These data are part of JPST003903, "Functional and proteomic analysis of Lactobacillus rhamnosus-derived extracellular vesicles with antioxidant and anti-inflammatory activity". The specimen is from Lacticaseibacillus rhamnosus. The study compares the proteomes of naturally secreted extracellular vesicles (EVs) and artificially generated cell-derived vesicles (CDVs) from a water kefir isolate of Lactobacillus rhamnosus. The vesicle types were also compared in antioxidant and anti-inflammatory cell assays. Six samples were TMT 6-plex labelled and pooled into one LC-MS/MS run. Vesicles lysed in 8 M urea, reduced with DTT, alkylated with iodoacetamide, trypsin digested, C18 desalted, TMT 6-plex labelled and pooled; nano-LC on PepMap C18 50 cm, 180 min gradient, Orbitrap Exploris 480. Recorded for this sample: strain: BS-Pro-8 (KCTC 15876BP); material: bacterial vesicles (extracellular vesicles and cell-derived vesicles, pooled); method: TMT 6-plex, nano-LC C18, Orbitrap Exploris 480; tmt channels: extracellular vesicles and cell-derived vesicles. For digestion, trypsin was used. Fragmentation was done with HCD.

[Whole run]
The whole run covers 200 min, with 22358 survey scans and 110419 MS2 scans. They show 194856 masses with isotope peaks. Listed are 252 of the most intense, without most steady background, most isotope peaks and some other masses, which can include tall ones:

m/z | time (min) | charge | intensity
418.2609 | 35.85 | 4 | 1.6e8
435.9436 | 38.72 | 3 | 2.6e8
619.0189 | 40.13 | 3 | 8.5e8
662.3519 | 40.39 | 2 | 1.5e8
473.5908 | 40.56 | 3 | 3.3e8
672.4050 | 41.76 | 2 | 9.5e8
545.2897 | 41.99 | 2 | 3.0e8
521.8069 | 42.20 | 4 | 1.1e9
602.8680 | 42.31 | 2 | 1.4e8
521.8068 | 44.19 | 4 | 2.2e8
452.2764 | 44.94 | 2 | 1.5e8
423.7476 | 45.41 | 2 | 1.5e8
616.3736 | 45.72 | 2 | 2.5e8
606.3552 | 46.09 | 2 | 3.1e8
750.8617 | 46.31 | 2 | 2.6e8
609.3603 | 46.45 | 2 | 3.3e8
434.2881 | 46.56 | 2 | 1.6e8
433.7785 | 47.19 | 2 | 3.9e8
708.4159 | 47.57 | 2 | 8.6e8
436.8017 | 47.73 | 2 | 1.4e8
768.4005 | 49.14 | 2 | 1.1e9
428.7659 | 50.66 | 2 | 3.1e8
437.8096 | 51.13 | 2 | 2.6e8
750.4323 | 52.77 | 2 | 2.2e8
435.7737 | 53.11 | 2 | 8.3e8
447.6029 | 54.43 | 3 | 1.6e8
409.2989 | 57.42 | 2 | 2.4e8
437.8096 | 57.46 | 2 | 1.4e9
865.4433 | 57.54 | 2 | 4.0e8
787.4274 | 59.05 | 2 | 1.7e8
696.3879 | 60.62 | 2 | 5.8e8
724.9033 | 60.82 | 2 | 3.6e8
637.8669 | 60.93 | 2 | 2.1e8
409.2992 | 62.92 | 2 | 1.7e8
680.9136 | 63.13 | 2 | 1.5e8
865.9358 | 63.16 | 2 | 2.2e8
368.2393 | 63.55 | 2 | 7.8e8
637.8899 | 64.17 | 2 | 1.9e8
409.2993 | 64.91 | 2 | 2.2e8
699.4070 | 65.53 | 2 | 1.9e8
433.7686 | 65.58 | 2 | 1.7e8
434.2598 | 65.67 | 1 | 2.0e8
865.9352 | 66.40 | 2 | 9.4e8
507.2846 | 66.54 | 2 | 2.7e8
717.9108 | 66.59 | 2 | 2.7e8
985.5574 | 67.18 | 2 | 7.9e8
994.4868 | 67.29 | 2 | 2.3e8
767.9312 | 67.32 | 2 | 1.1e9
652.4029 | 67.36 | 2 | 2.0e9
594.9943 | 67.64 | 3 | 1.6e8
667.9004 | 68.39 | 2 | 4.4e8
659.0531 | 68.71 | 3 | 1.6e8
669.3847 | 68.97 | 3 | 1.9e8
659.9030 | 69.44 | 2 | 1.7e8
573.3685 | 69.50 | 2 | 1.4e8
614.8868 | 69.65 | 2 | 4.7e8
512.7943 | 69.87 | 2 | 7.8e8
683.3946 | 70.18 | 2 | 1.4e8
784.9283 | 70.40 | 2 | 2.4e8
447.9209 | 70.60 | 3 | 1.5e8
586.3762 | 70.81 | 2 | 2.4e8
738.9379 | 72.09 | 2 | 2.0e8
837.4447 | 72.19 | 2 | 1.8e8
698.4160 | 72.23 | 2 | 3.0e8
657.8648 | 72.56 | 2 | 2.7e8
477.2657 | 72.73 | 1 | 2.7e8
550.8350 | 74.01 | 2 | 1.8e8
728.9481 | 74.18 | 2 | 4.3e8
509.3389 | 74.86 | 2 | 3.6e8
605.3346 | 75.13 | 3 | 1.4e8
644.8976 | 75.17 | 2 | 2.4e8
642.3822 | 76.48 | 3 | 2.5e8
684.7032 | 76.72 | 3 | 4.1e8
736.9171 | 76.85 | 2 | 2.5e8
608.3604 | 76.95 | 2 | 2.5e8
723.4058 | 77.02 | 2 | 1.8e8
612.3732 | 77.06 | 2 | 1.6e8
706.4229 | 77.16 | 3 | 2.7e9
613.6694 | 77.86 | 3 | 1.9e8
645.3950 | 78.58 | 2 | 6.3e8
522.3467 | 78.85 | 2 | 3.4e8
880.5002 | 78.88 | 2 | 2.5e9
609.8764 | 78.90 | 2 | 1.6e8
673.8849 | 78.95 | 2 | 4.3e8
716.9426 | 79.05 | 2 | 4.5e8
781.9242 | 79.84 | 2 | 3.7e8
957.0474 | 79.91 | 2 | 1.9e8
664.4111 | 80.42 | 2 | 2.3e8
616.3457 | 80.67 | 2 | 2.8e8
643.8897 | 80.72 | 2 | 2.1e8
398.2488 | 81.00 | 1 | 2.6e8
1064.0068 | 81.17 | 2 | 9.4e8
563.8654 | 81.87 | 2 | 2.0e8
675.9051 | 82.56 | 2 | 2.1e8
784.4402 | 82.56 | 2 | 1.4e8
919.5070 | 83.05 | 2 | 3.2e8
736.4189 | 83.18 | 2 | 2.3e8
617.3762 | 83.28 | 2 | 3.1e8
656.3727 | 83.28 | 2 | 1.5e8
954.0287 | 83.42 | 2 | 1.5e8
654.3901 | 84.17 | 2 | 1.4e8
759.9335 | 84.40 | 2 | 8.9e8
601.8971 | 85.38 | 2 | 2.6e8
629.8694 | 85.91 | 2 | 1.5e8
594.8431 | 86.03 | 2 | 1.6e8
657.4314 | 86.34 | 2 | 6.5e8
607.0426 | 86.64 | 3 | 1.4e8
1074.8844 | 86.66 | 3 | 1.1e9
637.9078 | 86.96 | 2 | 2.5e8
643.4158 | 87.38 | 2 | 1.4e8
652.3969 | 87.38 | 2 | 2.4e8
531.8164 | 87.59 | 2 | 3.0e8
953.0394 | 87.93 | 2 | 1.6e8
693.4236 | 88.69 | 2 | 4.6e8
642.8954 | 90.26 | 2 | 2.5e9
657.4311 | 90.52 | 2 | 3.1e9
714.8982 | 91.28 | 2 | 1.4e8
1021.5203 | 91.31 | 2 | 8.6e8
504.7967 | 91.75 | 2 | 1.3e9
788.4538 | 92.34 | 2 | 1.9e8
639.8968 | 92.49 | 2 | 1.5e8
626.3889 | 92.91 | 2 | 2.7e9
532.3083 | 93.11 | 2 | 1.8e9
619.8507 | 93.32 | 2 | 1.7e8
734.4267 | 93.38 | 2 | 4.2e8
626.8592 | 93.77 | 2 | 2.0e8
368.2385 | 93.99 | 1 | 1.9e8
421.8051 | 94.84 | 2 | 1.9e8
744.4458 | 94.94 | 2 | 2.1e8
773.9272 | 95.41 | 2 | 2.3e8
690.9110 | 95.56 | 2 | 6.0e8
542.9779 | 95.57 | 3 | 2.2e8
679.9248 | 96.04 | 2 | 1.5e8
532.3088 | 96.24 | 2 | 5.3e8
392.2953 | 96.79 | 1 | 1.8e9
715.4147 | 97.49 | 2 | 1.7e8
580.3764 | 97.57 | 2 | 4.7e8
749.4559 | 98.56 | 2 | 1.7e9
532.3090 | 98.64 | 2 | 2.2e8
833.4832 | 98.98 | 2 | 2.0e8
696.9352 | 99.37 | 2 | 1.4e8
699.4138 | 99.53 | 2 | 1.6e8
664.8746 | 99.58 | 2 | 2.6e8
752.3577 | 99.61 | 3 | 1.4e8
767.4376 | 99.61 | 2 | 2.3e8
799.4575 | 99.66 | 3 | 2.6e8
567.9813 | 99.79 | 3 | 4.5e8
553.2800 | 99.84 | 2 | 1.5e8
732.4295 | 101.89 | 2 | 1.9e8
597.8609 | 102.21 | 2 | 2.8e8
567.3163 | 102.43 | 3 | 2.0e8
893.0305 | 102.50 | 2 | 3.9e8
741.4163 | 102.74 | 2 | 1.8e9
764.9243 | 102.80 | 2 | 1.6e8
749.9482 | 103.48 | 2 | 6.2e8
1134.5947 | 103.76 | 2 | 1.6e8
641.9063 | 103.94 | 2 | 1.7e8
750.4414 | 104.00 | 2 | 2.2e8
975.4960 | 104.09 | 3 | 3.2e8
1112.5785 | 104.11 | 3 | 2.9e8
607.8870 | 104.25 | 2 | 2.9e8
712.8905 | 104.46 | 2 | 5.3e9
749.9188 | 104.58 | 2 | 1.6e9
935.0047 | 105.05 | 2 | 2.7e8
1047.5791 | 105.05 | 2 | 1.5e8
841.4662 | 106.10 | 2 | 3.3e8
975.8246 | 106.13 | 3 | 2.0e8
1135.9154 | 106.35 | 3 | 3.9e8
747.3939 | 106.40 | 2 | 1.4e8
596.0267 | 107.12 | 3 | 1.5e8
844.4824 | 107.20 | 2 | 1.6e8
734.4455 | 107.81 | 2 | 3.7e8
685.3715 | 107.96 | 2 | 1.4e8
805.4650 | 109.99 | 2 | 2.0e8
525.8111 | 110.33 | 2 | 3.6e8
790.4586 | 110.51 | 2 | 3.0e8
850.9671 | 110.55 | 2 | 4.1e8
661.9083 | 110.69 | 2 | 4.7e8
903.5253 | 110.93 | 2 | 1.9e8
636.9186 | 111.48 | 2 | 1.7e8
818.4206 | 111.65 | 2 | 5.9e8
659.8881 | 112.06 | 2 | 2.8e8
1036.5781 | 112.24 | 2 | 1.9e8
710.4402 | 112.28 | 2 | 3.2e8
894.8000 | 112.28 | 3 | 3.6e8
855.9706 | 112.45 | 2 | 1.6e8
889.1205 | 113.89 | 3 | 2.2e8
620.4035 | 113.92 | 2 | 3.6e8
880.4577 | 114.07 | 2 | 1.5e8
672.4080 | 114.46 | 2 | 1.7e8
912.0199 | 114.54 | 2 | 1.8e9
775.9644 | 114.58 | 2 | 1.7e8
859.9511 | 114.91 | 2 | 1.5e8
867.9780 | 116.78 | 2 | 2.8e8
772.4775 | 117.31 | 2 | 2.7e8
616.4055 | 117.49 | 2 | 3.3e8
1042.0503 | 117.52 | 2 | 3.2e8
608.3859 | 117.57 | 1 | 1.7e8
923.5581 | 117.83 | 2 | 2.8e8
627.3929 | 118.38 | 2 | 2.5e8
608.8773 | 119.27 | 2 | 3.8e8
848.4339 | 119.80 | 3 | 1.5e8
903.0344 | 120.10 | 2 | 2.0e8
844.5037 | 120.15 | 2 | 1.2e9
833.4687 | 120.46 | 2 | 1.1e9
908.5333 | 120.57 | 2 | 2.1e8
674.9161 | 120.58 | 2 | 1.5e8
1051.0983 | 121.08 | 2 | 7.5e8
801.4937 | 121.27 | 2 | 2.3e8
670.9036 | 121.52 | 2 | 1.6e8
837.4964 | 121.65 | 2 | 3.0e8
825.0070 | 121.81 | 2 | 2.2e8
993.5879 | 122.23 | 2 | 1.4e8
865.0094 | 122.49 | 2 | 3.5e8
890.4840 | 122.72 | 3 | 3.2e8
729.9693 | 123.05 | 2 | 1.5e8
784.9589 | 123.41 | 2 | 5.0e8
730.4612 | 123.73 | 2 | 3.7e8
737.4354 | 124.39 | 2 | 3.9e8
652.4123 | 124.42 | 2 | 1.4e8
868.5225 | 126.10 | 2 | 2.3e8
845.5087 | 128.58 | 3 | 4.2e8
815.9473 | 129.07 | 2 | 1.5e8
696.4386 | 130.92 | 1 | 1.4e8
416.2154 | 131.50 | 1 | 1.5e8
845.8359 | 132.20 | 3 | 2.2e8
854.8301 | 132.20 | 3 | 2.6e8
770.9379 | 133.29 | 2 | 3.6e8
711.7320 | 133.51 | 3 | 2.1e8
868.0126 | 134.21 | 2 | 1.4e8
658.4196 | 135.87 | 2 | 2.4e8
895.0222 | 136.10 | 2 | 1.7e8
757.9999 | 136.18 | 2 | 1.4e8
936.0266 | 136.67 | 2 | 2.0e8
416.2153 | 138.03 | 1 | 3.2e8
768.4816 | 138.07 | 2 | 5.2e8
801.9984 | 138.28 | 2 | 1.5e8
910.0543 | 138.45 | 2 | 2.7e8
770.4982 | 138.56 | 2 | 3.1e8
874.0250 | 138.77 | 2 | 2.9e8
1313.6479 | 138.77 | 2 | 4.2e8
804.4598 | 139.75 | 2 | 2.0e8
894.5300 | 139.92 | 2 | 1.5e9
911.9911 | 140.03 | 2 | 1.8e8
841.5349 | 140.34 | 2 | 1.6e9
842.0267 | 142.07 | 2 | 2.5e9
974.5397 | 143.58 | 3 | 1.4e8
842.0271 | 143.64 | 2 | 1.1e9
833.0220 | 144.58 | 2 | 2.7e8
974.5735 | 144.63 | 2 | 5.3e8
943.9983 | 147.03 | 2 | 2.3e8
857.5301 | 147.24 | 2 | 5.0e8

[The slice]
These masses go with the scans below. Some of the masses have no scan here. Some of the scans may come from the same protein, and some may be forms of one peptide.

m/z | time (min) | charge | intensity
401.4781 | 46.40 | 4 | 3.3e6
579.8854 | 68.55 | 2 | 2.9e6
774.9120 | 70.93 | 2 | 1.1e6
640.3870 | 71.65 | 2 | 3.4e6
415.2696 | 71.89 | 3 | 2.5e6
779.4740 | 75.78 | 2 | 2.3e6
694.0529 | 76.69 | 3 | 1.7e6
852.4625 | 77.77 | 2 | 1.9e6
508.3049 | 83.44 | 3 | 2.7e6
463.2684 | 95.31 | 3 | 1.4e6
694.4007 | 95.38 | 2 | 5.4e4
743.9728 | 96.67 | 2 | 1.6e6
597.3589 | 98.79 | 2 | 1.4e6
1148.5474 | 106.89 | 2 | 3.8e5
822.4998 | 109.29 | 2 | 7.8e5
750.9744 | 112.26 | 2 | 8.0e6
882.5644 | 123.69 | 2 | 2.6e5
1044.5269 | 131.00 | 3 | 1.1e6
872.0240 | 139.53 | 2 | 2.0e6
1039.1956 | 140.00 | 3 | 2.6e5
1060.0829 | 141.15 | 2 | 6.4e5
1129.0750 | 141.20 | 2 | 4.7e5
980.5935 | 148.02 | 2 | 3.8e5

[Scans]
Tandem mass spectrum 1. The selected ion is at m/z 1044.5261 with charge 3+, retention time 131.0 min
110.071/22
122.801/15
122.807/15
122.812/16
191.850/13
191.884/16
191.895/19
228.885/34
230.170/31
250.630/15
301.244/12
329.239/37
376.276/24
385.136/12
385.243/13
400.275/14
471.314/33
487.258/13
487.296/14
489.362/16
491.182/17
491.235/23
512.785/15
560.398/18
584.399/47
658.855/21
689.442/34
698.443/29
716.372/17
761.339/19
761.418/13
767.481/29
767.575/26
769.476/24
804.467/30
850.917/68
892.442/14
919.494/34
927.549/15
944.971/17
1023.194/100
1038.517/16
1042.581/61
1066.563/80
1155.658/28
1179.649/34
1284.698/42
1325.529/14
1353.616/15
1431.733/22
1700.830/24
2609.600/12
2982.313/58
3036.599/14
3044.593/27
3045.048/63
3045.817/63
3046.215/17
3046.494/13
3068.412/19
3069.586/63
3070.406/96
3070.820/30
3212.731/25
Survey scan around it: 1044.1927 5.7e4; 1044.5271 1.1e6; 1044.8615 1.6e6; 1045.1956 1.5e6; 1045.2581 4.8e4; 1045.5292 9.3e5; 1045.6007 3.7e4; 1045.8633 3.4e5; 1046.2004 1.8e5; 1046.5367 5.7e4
Assigned peaks: y1 = 376.276, y2 = 489.362, y3 = 560.398, y4 = 689.442, y5 = 804.467, y6 = 919.494, y7 = 1066.563, y8 = 1179.649, y9++ = 658.855, y10++ = 716.372, y13++ = 850.917, b1 = 329.239, b2 = 400.275, b3 = 471.314, b4 = 584.399, b5 = 698.443, b6 = 769.476, b8 = 927.549, b9 = 1042.581, b10 = 1155.658, b11 = 1284.698, b12 = 1431.733, b15 = 1700.830, a1 = 301.244, precursor-CH4SO+++ = 1023.194, precursor-H2O+++ = 1038.517, PGDD internal = 385.136, imm H = 110.071, intact tag = 230.170
Putative IDs:
- [TMT6plex]-VAALNAGTDLEM[Oxidation]PGDDHLFDDEALK[TMT6plex] (confidence 99%)
Protein: Glycoside hydrolase family 3 C-terminal domain-containing protein (H0N82_06835, A0A853J3W4)

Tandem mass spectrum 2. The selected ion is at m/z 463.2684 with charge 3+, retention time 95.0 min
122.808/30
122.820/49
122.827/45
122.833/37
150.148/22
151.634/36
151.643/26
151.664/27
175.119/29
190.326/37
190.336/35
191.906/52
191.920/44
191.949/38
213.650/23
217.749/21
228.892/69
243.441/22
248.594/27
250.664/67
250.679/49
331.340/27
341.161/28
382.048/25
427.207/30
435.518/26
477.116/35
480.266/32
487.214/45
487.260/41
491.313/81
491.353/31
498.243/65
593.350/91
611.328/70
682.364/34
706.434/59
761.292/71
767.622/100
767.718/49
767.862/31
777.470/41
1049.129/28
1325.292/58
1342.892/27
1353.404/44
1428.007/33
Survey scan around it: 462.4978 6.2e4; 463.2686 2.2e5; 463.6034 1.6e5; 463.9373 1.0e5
Assigned peaks: y1 = 175.119, y3 = 427.207, y4 = 498.243, y5 = 611.328, y6 = 682.364, b2 = 480.266, b3 = 593.350, b4 = 706.434, b5 = 777.470
Putative IDs:
- [TMT6plex]-YSILALAHDR (confidence 99%)
Protein: Branched-chain-amino-acid aminotransferase (BWR10_09695, A0AAX0JZT1)

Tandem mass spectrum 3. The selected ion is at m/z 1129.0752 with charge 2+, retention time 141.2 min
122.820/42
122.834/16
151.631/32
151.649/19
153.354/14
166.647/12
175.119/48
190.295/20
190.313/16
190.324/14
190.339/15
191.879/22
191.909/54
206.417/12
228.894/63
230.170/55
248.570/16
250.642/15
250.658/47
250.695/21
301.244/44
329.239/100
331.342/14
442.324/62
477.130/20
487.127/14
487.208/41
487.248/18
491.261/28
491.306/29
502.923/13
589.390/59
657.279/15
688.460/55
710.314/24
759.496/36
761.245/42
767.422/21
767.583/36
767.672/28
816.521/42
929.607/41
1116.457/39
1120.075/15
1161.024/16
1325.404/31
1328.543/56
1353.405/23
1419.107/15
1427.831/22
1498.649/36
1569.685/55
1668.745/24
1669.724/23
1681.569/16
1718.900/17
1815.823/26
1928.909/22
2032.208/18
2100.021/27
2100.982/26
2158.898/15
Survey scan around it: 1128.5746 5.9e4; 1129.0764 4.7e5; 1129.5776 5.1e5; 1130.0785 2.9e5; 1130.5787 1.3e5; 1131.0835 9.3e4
Assigned peaks: y1 = 175.119, y6 = 710.314, y9 = 1116.457, y11 = 1328.543, y13 = 1498.649, y14 = 1569.685, y15 = 1668.745, y16 = 1815.823, y17 = 1928.909, b1 = 329.239, b2 = 442.324, b3 = 589.390, b4 = 688.460, b5 = 759.496, b6 = 816.521, b7 = 929.607, a1 = 301.244, precursor-H2O++ = 1120.075, intact tag = 230.170
Putative IDs:
- [TMT6plex]-VIFVAGLPDNYESEGFDR (confidence 99%)
Protein: Glycoside hydrolase family 3 C-terminal domain-containing protein (H0N82_06835, A0A853J3W4)

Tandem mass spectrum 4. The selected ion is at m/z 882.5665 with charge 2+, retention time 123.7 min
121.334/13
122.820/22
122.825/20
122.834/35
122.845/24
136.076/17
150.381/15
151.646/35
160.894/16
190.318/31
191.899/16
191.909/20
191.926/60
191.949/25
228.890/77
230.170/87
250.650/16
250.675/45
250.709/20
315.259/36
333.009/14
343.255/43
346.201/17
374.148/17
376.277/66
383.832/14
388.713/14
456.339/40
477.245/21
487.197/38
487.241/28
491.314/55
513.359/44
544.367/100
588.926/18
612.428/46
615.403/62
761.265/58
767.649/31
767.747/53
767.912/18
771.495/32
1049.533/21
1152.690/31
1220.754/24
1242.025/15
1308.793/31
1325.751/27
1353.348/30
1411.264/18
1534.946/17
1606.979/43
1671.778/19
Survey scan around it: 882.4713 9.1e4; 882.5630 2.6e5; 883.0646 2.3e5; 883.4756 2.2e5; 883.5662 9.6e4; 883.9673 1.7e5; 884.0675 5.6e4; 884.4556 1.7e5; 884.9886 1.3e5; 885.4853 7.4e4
Assigned peaks: y1 = 376.277, y3 = 544.367, y4 = 615.403, y6 = 771.495, y10 = 1152.690, y12 = 1308.793, b1 = 343.255, b2 = 456.339, b3 = 513.359, b4 = 612.428, b11 = 1220.754, a1 = 315.259, intact tag = 230.170
Putative IDs:
- [TMT6plex]-LIGVGPNIGVAPAK[TMT6plex] (confidence 99%)
Protein: Branched-chain-amino-acid aminotransferase (BWR10_09695, A0AAX0JZT1)

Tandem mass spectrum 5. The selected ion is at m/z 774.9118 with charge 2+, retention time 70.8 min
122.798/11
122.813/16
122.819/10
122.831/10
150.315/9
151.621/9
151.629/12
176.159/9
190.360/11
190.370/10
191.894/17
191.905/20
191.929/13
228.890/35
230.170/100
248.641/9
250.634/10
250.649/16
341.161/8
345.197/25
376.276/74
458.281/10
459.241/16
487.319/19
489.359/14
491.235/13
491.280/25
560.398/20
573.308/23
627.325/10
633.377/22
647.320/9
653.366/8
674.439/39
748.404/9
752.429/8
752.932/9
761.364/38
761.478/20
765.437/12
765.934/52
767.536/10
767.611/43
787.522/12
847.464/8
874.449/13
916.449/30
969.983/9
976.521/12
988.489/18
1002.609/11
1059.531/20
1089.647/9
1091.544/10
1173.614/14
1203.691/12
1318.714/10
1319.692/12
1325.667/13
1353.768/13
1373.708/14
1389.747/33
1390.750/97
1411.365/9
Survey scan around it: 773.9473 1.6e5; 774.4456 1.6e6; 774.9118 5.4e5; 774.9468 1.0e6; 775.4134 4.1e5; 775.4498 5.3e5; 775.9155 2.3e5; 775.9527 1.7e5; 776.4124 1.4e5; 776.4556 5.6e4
Assigned peaks: y1 = 376.276, y3 = 633.377, y4 = 748.404, y6 = 976.521, y7 = 1091.544, b2 = 458.281, b3 = 573.308, b6 = 916.449, intact tag = 230.170
Putative IDs:
- [TMT6plex]-LDDEVDQEK[TMT6plex] (confidence 98%)
Protein: Glycoside hydrolase family 3 C-terminal domain-containing protein (H0N82_06835, A0A853J3W4)
Probably mixed in: [TMT6plex]-DNSTNINALK[TMT6plex], charge 2, m/z 774.44; its peaks: b2 = 459.241, y2 = 489.359, y3 = 560.398, b4 = 647.320, y4 = 674.439, b5 = 761.364, y5 = 787.522, b6 = 874.449, b7 = 988.489, y7 = 1002.609, b8 = 1059.531, y8 = 1089.647, y9 = 1203.691

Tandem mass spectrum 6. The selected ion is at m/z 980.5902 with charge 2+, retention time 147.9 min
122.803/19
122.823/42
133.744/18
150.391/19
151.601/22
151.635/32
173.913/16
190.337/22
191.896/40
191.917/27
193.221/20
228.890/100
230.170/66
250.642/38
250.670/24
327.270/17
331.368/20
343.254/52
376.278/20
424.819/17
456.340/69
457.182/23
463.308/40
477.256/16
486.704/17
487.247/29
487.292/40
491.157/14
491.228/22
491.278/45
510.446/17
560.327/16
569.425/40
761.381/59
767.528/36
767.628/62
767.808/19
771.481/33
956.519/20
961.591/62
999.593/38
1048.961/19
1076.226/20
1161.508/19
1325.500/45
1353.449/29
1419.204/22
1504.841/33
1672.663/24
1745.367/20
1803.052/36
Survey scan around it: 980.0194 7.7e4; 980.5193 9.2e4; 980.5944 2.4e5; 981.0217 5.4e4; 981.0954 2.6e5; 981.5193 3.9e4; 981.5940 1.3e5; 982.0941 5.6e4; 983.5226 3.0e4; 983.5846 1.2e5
Assigned peaks: y1 = 376.278, y2 = 463.308, y7 = 961.591, y12 = 1504.841, b1 = 343.254, b2 = 456.340, b3 = 569.425, b5 = 771.481, b7 = 999.593, y3-NH3 = 560.327, intact tag = 230.170
Putative IDs:
- [TMT6plex]-LILSDIDGTLLNSK[TMT6plex] (confidence 99%)
Protein: HAD family hydrolase (BWR10_04980, A0AAC9LVA9)

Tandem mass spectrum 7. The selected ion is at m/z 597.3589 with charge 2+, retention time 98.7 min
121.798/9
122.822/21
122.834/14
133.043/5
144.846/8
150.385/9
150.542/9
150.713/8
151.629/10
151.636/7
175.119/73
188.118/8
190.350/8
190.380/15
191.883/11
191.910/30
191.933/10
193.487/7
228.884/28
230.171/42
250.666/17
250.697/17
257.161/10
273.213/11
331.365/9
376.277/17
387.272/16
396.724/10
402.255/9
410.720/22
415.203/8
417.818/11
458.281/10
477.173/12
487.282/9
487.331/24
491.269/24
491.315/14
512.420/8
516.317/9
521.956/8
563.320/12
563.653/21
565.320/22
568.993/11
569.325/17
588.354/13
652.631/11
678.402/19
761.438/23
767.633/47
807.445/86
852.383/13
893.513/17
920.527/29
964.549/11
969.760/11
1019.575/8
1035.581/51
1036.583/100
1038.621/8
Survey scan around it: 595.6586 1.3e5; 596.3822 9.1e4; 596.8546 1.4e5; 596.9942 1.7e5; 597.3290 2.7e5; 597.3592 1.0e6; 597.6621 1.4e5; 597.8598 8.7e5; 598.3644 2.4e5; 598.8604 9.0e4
Assigned peaks: y1 = 175.119, y3 = 387.272, y4 = 516.317, y7 = 893.513, b2 = 402.255, b3 = 565.320, b4 = 678.402, b5 = 807.445, b6 = 920.527, y2-NH3 = 257.161, a1 = 273.213, precursor-H2O++ = 588.354, intact tag = 230.171
Putative IDs:
- [TMT6plex]-ATYLEIVR (confidence 99%)
Protein: HAD family hydrolase (BWR10_04980, A0AAC9LVA9)

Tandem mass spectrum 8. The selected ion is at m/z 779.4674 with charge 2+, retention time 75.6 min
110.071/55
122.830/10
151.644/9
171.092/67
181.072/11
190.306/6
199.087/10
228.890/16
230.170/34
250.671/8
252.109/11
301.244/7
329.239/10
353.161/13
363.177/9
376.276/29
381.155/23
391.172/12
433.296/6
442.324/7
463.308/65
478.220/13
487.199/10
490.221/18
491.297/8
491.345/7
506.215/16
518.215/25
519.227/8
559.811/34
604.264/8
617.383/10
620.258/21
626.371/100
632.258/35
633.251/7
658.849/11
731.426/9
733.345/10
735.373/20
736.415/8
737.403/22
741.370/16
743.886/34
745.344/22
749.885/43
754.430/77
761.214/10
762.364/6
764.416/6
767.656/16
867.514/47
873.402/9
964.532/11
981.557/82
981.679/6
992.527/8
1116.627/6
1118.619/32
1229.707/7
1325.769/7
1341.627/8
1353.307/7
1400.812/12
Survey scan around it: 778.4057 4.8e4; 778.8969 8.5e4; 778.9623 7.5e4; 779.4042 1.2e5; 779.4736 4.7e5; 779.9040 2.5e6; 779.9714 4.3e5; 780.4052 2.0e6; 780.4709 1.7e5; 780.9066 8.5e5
Assigned peaks: y1 = 376.276, y2 = 433.296, y4 = 617.383, y5 = 731.426, y9 = 1116.627, y10 = 1229.707, b1 = 329.239, b2 = 442.324, a1 = 301.244, intact tag = 230.170
Putative IDs:
- [TMT6plex]-VLTGQVNPSGK[TMT6plex] (confidence 90%)
Protein: Glycoside hydrolase family 3 C-terminal domain-containing protein (H0N82_06835, A0A853J3W4)

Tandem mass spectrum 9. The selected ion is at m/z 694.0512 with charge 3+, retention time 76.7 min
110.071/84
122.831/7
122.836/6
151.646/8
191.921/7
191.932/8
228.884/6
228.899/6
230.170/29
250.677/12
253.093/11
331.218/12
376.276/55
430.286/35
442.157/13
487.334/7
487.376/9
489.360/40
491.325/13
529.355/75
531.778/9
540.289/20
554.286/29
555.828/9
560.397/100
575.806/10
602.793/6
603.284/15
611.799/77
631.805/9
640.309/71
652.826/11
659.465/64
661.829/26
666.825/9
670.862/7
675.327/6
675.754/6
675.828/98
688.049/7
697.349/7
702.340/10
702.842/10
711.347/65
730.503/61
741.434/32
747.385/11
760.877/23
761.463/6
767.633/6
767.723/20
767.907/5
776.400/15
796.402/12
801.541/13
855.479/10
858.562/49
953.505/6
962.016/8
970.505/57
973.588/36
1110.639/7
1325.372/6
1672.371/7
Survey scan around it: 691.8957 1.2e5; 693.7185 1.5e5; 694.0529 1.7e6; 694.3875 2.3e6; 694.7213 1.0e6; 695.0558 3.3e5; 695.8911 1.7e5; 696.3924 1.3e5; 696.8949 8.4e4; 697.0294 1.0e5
Assigned peaks: y1 = 376.276, y2 = 489.360, y3 = 560.397, y4 = 659.465, y5 = 730.503, y6 = 801.541, y7 = 858.562, y8 = 973.588, y9 = 1110.639, y9++ = 555.828, y13++ = 776.400, b1 = 331.218, b2 = 430.286, b3 = 529.355, b5 = 741.434, b6 = 855.479, b7 = 970.505, b8++ = 554.286, b9++ = 611.799, b10++ = 640.309, b11++ = 675.828, b12++ = 711.347, b13++ = 760.877, b14++ = 796.402, b9-H2O++ = 602.793, b9-NH3++ = 603.284, b11-H2O++ = 666.825, b12-H2O++ = 702.340, precursor-H2O+++ = 688.049, DH internal = 253.093, PDND internal = 442.157, imm H = 110.071, intact tag = 230.170, b12-H2O++ 13C = 702.842
Putative IDs:
- [TMT6plex]-TVVPDNDHDGAAVAIK[TMT6plex] (confidence 99%)
Protein: HAD family hydrolase (BWR10_04980, A0AAC9LVA9)

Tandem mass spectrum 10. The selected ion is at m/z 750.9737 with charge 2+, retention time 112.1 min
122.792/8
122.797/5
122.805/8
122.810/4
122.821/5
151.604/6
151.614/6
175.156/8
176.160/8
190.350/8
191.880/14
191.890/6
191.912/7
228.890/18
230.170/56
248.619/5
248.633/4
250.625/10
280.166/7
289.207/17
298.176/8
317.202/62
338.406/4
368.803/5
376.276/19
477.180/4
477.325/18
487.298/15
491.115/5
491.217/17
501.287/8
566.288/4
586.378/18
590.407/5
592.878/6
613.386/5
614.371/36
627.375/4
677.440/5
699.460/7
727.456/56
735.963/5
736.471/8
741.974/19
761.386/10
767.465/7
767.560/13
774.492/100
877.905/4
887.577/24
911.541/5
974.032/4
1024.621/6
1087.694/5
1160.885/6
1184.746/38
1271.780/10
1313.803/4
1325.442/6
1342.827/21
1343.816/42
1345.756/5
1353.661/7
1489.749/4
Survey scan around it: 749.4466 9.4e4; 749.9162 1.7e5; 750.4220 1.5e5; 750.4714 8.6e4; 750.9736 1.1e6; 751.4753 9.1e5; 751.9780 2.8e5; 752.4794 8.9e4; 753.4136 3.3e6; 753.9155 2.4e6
Assigned peaks: y1 = 376.276, y2 = 477.325, y3 = 590.407, y4 = 677.440, y5 = 774.492, y6 = 887.577, y8 = 1087.694, y9 = 1184.746, y9++ = 592.878, b1 = 317.202, b3 = 501.287, b4 = 614.371, b5 = 727.456, b7 = 911.541, b8 = 1024.621, a1 = 289.207, a4 = 586.378, a5 = 699.460, precursor-H2O++ = 741.974, PSI-H2O internal = 280.166, PSI internal = 298.176, intact tag = 230.170
Putative IDs:
- [TMT6plex]-SPSILPSITK[TMT6plex] (confidence 99%)
Protein: Branched-chain-amino-acid aminotransferase (BWR10_09695, A0AAX0JZT1)

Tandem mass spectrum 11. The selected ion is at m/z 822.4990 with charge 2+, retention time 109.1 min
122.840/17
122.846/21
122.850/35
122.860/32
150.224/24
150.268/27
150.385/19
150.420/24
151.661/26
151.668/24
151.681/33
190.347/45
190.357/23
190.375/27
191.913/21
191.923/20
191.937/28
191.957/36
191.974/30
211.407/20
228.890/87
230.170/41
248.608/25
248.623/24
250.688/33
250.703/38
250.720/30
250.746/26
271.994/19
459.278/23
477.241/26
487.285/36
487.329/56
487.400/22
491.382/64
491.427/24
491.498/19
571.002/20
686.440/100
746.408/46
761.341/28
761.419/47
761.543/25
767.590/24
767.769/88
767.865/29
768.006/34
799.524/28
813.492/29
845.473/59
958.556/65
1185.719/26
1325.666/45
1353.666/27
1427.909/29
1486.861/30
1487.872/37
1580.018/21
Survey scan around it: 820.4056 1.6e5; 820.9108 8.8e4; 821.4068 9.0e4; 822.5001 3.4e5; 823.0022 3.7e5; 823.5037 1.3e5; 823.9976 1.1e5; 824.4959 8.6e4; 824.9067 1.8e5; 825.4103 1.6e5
Assigned peaks: y5 = 686.440, y6 = 799.524, y9 = 1185.719, b2 = 459.278, b4 = 746.408, b5 = 845.473, b6 = 958.556, precursor-H2O++ = 813.492, intact tag = 230.170
Putative IDs:
- [TMT6plex]-TQTWVLPAAAK[TMT6plex] (confidence 90%)
Protein: Glycoside hydrolase family 3 C-terminal domain-containing protein (H0N82_06835, A0A853J3W4)

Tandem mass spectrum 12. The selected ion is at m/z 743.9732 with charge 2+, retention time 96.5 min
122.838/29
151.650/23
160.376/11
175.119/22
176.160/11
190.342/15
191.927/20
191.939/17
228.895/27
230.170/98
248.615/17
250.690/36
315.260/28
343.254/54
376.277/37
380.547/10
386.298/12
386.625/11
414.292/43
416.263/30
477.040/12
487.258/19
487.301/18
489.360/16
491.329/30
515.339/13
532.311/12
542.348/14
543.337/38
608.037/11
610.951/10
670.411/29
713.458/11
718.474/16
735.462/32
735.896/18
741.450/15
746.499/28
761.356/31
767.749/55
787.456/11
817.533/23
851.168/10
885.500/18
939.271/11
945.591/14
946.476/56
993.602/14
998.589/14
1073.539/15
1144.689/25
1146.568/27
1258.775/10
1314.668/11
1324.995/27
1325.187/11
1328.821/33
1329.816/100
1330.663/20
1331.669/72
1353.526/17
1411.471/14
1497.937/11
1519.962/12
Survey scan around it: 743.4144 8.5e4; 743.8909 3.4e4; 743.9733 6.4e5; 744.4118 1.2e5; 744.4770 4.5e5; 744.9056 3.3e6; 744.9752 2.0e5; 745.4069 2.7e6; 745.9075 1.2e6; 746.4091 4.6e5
Assigned peaks: y1 = 376.277, y2 = 489.360, y5 = 746.499, y6 = 817.533, y7 = 945.591, y9 = 1144.689, b1 = 343.254, b2 = 414.292, b3 = 542.348, b4 = 670.411, b5 = 741.450, b7 = 885.500, b8 = 998.589, a1 = 315.260, a2 = 386.298, precursor-NH3++ = 735.462, intact tag = 230.170
Putative IDs:
- [TMT6plex]-LAQQASGILK[TMT6plex] (confidence 99%)
Protein: Glycoside hydrolase family 3 C-terminal domain-containing protein (H0N82_06835, A0A853J3W4)
Probably mixed in: [TMT6plex]-LAEPFGNDQIR, charge 2, m/z 744.91; its peaks: y1 = 175.119, y3 = 416.263, b3 = 543.337, b5 = 787.456, y8 = 946.476

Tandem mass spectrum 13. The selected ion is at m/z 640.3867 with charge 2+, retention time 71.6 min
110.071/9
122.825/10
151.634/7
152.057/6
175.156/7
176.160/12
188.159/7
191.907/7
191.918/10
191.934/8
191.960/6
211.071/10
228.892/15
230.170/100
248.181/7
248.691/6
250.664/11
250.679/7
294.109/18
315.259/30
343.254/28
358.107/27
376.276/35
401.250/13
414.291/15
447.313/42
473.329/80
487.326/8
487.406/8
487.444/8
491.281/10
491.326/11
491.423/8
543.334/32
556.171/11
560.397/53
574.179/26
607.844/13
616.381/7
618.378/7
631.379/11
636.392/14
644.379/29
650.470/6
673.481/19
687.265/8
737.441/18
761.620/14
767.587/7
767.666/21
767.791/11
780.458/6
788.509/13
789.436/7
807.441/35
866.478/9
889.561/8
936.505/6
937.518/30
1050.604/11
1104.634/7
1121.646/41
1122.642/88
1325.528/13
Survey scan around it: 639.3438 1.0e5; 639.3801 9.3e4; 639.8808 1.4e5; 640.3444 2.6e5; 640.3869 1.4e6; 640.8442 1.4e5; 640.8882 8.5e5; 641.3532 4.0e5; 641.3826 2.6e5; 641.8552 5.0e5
Assigned peaks: y1 = 376.276, y2 = 473.329, y3 = 636.392, y4 = 737.441, y5 = 866.478, y6 = 937.518, b1 = 343.254, b2 = 414.291, b3 = 543.334, b4 = 644.379, b5 = 807.441, y3-H2O = 618.378, b5-H2O = 789.436, a1 = 315.259, precursor-H2O++ = 631.379, intact tag = 230.170
Putative IDs:
- [TMT6plex]-LAETYPK[TMT6plex] (confidence 99%)
Protein: Glycoside hydrolase family 3 C-terminal domain-containing protein (H0N82_06835, A0A853J3W4)

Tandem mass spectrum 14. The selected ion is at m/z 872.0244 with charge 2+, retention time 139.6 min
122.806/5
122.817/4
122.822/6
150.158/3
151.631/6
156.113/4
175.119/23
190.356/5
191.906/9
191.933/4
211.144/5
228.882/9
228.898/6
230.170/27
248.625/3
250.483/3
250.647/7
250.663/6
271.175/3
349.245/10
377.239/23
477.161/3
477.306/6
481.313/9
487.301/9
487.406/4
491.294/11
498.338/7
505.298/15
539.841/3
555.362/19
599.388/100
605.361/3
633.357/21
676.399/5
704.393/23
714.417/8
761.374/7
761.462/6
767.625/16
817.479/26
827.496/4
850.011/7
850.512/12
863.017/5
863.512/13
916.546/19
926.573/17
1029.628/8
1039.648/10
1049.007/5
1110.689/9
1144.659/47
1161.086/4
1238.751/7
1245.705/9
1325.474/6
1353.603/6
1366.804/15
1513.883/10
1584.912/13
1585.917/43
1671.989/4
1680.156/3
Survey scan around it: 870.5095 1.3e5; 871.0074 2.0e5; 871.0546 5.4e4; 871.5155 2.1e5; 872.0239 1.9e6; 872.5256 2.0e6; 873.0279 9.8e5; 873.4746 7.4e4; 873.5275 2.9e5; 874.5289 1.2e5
Assigned peaks: y1 = 175.119, y4 = 498.338, y5 = 599.388, y6 = 714.417, y7 = 827.496, y8 = 926.573, y9 = 1039.648, y10 = 1110.689, y11 = 1238.751, y12 = 1366.804, b1 = 377.239, b2 = 505.298, b3 = 633.357, b4 = 704.393, b5 = 817.479, b6 = 916.546, b7 = 1029.628, b8 = 1144.659, b9 = 1245.705, y2-NH3 = 271.175, y4-NH3 = 481.313, a1 = 349.245, a2 = 477.306, a3 = 605.361, a4 = 676.399, precursor-H2O++ = 863.017, precursor-NH3++ = 863.512, PL internal = 211.144, intact tag = 230.170
Putative IDs:
- [TMT6plex]-FQQAIVLDTPLIR (confidence 99%)
Protein: Glycoside hydrolase family 3 C-terminal domain-containing protein (H0N82_06835, A0A853J3W4)

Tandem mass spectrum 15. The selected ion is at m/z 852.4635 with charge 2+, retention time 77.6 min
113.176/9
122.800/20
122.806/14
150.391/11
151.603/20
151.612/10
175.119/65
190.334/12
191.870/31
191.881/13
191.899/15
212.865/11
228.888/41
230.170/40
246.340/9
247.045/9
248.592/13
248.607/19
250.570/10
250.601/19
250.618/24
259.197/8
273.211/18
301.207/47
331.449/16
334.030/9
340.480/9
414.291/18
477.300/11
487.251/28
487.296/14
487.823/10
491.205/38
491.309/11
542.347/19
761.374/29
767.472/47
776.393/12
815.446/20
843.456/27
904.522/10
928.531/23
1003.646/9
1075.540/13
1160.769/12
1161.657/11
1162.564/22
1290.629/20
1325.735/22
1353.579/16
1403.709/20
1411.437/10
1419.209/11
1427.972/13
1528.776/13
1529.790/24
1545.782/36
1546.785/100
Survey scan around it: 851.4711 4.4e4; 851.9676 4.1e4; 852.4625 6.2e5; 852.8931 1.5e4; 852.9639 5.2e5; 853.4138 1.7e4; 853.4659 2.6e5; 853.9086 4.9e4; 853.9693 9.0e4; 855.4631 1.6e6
Assigned peaks: y1 = 175.119, y7 = 776.393, y10 = 1075.540, y11 = 1162.564, y12 = 1290.629, y13 = 1403.709, b1 = 301.207, b2 = 414.291, b3 = 542.347, b6 = 815.446, b7 = 928.531, b13 = 1529.790, a1 = 273.211, precursor-H2O++ = 843.456, intact tag = 230.170
Putative IDs:
- [TMT6plex]-ALQSGELQSASLDR (confidence 99%)
Protein: Glycoside hydrolase family 3 C-terminal domain-containing protein (H0N82_06835, A0A853J3W4)

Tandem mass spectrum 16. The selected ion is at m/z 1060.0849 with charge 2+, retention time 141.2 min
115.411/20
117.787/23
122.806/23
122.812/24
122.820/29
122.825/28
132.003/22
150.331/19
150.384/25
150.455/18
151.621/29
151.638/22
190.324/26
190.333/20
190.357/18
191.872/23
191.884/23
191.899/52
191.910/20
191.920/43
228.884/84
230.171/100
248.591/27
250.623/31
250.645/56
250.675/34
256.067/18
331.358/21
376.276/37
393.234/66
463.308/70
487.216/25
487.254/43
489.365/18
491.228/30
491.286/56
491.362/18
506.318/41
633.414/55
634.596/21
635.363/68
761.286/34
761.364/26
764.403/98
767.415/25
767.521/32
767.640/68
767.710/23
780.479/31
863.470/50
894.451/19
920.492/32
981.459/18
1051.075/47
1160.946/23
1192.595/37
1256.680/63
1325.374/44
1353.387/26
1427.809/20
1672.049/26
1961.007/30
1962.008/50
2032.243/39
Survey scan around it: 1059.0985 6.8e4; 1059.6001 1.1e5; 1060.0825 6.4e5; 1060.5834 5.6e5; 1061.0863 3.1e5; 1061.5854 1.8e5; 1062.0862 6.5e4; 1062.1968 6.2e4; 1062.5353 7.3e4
Assigned peaks: y1 = 376.276, y2 = 463.308, y4 = 633.414, y5 = 780.479, y10 = 1256.680, b1 = 393.234, b2 = 506.318, b3 = 635.363, b4 = 764.403, b5 = 863.470, b6 = 920.492, b9 = 1192.595, precursor-H2O++ = 1051.075, intact tag = 230.171
Putative IDs:
- [TMT6plex]-YIEEVGSANFFGISK[TMT6plex] (confidence 99%)
Protein: Branched-chain-amino-acid aminotransferase (BWR10_09695, A0AAX0JZT1)

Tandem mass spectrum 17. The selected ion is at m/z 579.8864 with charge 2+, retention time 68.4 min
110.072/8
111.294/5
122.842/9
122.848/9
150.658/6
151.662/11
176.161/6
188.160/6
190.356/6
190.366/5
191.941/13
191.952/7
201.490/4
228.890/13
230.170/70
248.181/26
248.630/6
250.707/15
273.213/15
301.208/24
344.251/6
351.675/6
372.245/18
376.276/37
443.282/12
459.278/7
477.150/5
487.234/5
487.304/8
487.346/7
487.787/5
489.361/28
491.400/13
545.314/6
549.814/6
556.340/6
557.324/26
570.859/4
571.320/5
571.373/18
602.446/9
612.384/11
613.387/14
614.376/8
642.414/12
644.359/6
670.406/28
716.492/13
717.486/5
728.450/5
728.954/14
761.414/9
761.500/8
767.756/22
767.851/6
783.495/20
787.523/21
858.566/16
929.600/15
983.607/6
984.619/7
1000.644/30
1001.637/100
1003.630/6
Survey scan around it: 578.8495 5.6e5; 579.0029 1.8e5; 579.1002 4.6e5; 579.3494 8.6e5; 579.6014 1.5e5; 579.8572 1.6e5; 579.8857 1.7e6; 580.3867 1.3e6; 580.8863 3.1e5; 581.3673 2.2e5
Assigned peaks: y1 = 376.276, y2 = 489.361, y3 = 602.446, y4 = 716.492, y5 = 787.523, y6 = 858.566, b1 = 301.208, b2 = 372.245, b3 = 443.282, b4 = 557.324, b5 = 670.406, b6 = 783.495, a1 = 273.213, a2 = 344.251, a5 = 642.414, precursor-NH3++ = 571.373, intact tag = 230.170
Putative IDs:
- [TMT6plex]-AAANIIK[TMT6plex] (confidence 99%)
Protein: Glycoside hydrolase family 3 C-terminal domain-containing protein (H0N82_06835, A0A853J3W4)

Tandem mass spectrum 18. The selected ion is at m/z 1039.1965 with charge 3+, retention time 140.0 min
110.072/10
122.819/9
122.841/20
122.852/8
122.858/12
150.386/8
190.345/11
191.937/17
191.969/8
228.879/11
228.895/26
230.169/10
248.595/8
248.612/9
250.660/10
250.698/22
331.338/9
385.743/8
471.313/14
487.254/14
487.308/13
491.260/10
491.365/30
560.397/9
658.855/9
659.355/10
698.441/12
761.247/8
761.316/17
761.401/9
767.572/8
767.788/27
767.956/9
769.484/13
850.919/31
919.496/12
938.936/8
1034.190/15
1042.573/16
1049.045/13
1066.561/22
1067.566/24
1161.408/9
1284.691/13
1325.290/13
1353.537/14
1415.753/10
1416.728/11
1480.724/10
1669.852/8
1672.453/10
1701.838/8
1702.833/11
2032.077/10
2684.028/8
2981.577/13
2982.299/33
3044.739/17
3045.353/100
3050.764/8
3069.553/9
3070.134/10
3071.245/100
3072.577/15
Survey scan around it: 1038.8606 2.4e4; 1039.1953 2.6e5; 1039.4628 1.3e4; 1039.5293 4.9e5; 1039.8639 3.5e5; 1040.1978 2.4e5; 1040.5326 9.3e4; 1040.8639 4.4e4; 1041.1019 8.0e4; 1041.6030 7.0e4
Compared with scan 1, this peptide measures about 15.99 Da lighter. Shared peaks include scan 1's b6, b9, b11, y3, y6, y7, y9++ and y13++. Shifted by that mass: scan 1's b12 to 1415.753.
Assigned peaks: y3 = 560.397, y6 = 919.496, y7 = 1066.561, y9++ = 658.855, y13++ = 850.919, b3 = 471.313, b5 = 698.441, b6 = 769.484, b9 = 1042.573, b11 = 1284.691, b12 = 1415.753, imm H = 110.072, intact tag = 230.169, y9++ 13C = 659.355, y7 13C = 1067.566
Putative IDs:
- [TMT6plex]-VAALNAGTDLEMPGDDHLFDDEALK[TMT6plex] (confidence 90%)
Protein: Glycoside hydrolase family 3 C-terminal domain-containing protein (H0N82_06835, A0A853J3W4)

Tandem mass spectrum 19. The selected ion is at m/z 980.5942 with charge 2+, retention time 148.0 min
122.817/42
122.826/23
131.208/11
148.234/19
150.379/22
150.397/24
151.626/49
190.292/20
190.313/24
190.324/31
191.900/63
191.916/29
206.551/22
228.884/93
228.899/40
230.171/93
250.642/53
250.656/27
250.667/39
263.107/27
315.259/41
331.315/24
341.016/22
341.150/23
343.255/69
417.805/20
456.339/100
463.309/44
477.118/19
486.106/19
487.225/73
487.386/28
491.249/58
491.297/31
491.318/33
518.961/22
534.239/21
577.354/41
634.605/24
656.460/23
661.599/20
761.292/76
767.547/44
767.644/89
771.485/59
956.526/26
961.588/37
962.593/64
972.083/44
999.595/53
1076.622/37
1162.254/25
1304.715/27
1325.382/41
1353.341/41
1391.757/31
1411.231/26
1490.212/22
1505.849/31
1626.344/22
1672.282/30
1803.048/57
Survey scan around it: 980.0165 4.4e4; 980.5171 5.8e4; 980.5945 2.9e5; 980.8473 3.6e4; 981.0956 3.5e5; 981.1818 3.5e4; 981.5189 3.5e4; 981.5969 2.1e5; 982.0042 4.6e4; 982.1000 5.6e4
The same precursor as scan 6 and at about the same time. Recurring here: that scan's b1, b2, b5, b7, y2 and y7.
Assigned peaks: y2 = 463.309, y3 = 577.354, y7 = 961.588, y8 = 1076.622, y10 = 1304.715, y11 = 1391.757, b1 = 343.255, b2 = 456.339, b4 = 656.460, b5 = 771.485, b7 = 999.595, a1 = 315.259, precursor-NH3++ = 972.083, intact tag = 230.171
Putative IDs:
- [TMT6plex]-LILSDIDGTLLNSK[TMT6plex] (confidence 99%)
Protein: HAD family hydrolase (BWR10_04980, A0AAC9LVA9)

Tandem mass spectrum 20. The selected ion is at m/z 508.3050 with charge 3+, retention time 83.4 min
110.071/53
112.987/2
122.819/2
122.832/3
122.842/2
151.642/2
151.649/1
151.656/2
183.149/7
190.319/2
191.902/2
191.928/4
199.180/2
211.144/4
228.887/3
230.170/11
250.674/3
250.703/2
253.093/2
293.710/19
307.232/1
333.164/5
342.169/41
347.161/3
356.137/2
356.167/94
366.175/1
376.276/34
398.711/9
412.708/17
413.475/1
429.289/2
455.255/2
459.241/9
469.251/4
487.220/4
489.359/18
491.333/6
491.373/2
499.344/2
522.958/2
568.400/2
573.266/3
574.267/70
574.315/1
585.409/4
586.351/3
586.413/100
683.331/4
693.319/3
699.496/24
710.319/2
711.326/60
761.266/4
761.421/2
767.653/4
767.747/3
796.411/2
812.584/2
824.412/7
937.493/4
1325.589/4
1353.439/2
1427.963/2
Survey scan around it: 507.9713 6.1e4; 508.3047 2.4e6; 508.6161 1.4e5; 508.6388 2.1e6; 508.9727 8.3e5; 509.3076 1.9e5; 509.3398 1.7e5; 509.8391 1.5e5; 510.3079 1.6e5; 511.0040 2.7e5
Assigned peaks: y1 = 376.276, y2 = 489.359, y3 = 586.413, y3++ = 293.710, y4 = 699.496, y5 = 812.584, b2 = 459.241, b3 = 574.267, b4 = 711.326, b4++ = 356.167, b5 = 824.412, b5++ = 412.708, b6 = 937.493, b6++ = 469.251, b8++ = 574.315, y3-H2O = 568.400, b4-H2O = 693.319, b4-H2O++ = 347.161, a4 = 683.331, a5 = 796.411, LP-CO internal = 183.149, LP internal = 211.144, DH internal = 253.093, DHI internal = 366.175, imm H = 110.071, intact tag = 230.170
Putative IDs:
- [TMT6plex]-NDDHILPLK[TMT6plex] (confidence 99%)
Protein: Glycoside hydrolase family 3 C-terminal domain-containing protein (H0N82_06835, A0A853J3W4)

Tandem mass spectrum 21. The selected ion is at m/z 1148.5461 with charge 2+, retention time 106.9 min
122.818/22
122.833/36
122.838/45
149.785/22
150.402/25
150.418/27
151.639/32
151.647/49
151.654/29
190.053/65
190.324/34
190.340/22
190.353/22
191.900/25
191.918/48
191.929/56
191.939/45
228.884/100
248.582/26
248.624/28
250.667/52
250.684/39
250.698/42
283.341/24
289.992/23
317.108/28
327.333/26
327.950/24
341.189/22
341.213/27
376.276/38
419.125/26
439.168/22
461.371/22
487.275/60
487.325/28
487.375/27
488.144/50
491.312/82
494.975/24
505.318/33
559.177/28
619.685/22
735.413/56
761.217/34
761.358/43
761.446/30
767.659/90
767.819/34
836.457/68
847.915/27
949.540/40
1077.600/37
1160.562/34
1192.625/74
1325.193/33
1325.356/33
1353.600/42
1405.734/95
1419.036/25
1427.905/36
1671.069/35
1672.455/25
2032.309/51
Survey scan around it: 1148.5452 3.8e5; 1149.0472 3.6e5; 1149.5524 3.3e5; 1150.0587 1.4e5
Assigned peaks: y1 = 376.276, y2 = 505.318, y4 = 735.413, y5 = 836.457, y6 = 949.540, y7 = 1077.600, y8 = 1192.625, y10 = 1405.734, b1 = 190.053, b3 = 419.125, b4-H2O = 488.144, b5-H2O = 559.177, DNS internal = 317.108
Putative IDs:
- [Acetyl]-M[Oxidation]DNSASNINVDQLTTEEK[TMT6plex] (confidence 99%)
Protein: Glycoside hydrolase family 3 C-terminal domain-containing protein (H0N82_06835, A0A853J3W4)

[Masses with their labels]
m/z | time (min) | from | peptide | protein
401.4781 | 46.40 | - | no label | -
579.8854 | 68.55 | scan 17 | [TMT6plex]-AAANIIK[TMT6plex] | Glycoside hydrolase family 3 C-terminal domain-containing protein (A0A853J3W4)
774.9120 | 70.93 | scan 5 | [TMT6plex]-LDDEVDQEK[TMT6plex] | Glycoside hydrolase family 3 C-terminal domain-containing protein (A0A853J3W4)
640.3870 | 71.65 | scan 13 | [TMT6plex]-LAETYPK[TMT6plex] | Glycoside hydrolase family 3 C-terminal domain-containing protein (A0A853J3W4)
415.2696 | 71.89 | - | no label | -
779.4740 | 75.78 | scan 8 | [TMT6plex]-VLTGQVNPSGK[TMT6plex] | Glycoside hydrolase family 3 C-terminal domain-containing protein (A0A853J3W4)
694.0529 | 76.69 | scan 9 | [TMT6plex]-TVVPDNDHDGAAVAIK[TMT6plex] | HAD family hydrolase (A0AAC9LVA9)
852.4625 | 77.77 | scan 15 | [TMT6plex]-ALQSGELQSASLDR | Glycoside hydrolase family 3 C-terminal domain-containing protein (A0A853J3W4)
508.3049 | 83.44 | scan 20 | [TMT6plex]-NDDHILPLK[TMT6plex] | Glycoside hydrolase family 3 C-terminal domain-containing protein (A0A853J3W4)
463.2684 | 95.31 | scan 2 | [TMT6plex]-YSILALAHDR | Branched-chain-amino-acid aminotransferase (A0AAX0JZT1)
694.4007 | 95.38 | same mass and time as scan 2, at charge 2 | [TMT6plex]-YSILALAHDR | Branched-chain-amino-acid aminotransferase (A0AAX0JZT1)
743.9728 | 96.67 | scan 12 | [TMT6plex]-LAQQASGILK[TMT6plex] | Glycoside hydrolase family 3 C-terminal domain-containing protein (A0A853J3W4)
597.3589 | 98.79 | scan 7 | [TMT6plex]-ATYLEIVR | HAD family hydrolase (A0AAC9LVA9)
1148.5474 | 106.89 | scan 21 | [Acetyl]-M[Oxidation]DNSASNINVDQLTTEEK[TMT6plex] | Glycoside hydrolase family 3 C-terminal domain-containing protein (A0A853J3W4)
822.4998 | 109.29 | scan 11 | [TMT6plex]-TQTWVLPAAAK[TMT6plex] | Glycoside hydrolase family 3 C-terminal domain-containing protein (A0A853J3W4)
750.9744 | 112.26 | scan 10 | [TMT6plex]-SPSILPSITK[TMT6plex] | Branched-chain-amino-acid aminotransferase (A0AAX0JZT1)
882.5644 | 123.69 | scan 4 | [TMT6plex]-LIGVGPNIGVAPAK[TMT6plex] | Branched-chain-amino-acid aminotransferase (A0AAX0JZT1)
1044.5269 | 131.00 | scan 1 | [TMT6plex]-VAALNAGTDLEM[Oxidation]PGDDHLFDDEALK[TMT6plex] | Glycoside hydrolase family 3 C-terminal domain-containing protein (A0A853J3W4)
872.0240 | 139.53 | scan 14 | [TMT6plex]-FQQAIVLDTPLIR | Glycoside hydrolase family 3 C-terminal domain-containing protein (A0A853J3W4)
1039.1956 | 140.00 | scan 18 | [TMT6plex]-VAALNAGTDLEMPGDDHLFDDEALK[TMT6plex] | Glycoside hydrolase family 3 C-terminal domain-containing protein (A0A853J3W4)
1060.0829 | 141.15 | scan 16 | [TMT6plex]-YIEEVGSANFFGISK[TMT6plex] | Branched-chain-amino-acid aminotransferase (A0AAX0JZT1)
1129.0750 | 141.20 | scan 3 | [TMT6plex]-VIFVAGLPDNYESEGFDR | Glycoside hydrolase family 3 C-terminal domain-containing protein (A0A853J3W4)
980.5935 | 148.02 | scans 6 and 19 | [TMT6plex]-LILSDIDGTLLNSK[TMT6plex] | HAD family hydrolase (A0AAC9LVA9)

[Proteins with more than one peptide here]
- Scans 1, 3, 5, 8, 11, 12, 13, 14, 15, 17, 18, 20 and 21: 12 peptides of Glycoside hydrolase family 3 C-terminal domain-containing protein (H0N82_06835, A0A853J3W4). These scans cover residues 1-18, 240-285, 322-330, 382-390, 404-421, 482-499, 636-646 and 752-774 of its 795 residues.
- Scans 2, 4, 10 and 16: 4 peptides of Branched-chain-amino-acid aminotransferase (BWR10_09695, A0AAX0JZT1). These scans cover residues 129-142, 217-231 and 241-260 of its 343 residues.
- Scans 6, 7, 9 and 19: 3 peptides of HAD family hydrolase (BWR10_04980, A0AAC9LVA9). These scans cover residues 5-18, 184-191 and 249-264 of its 271 residues.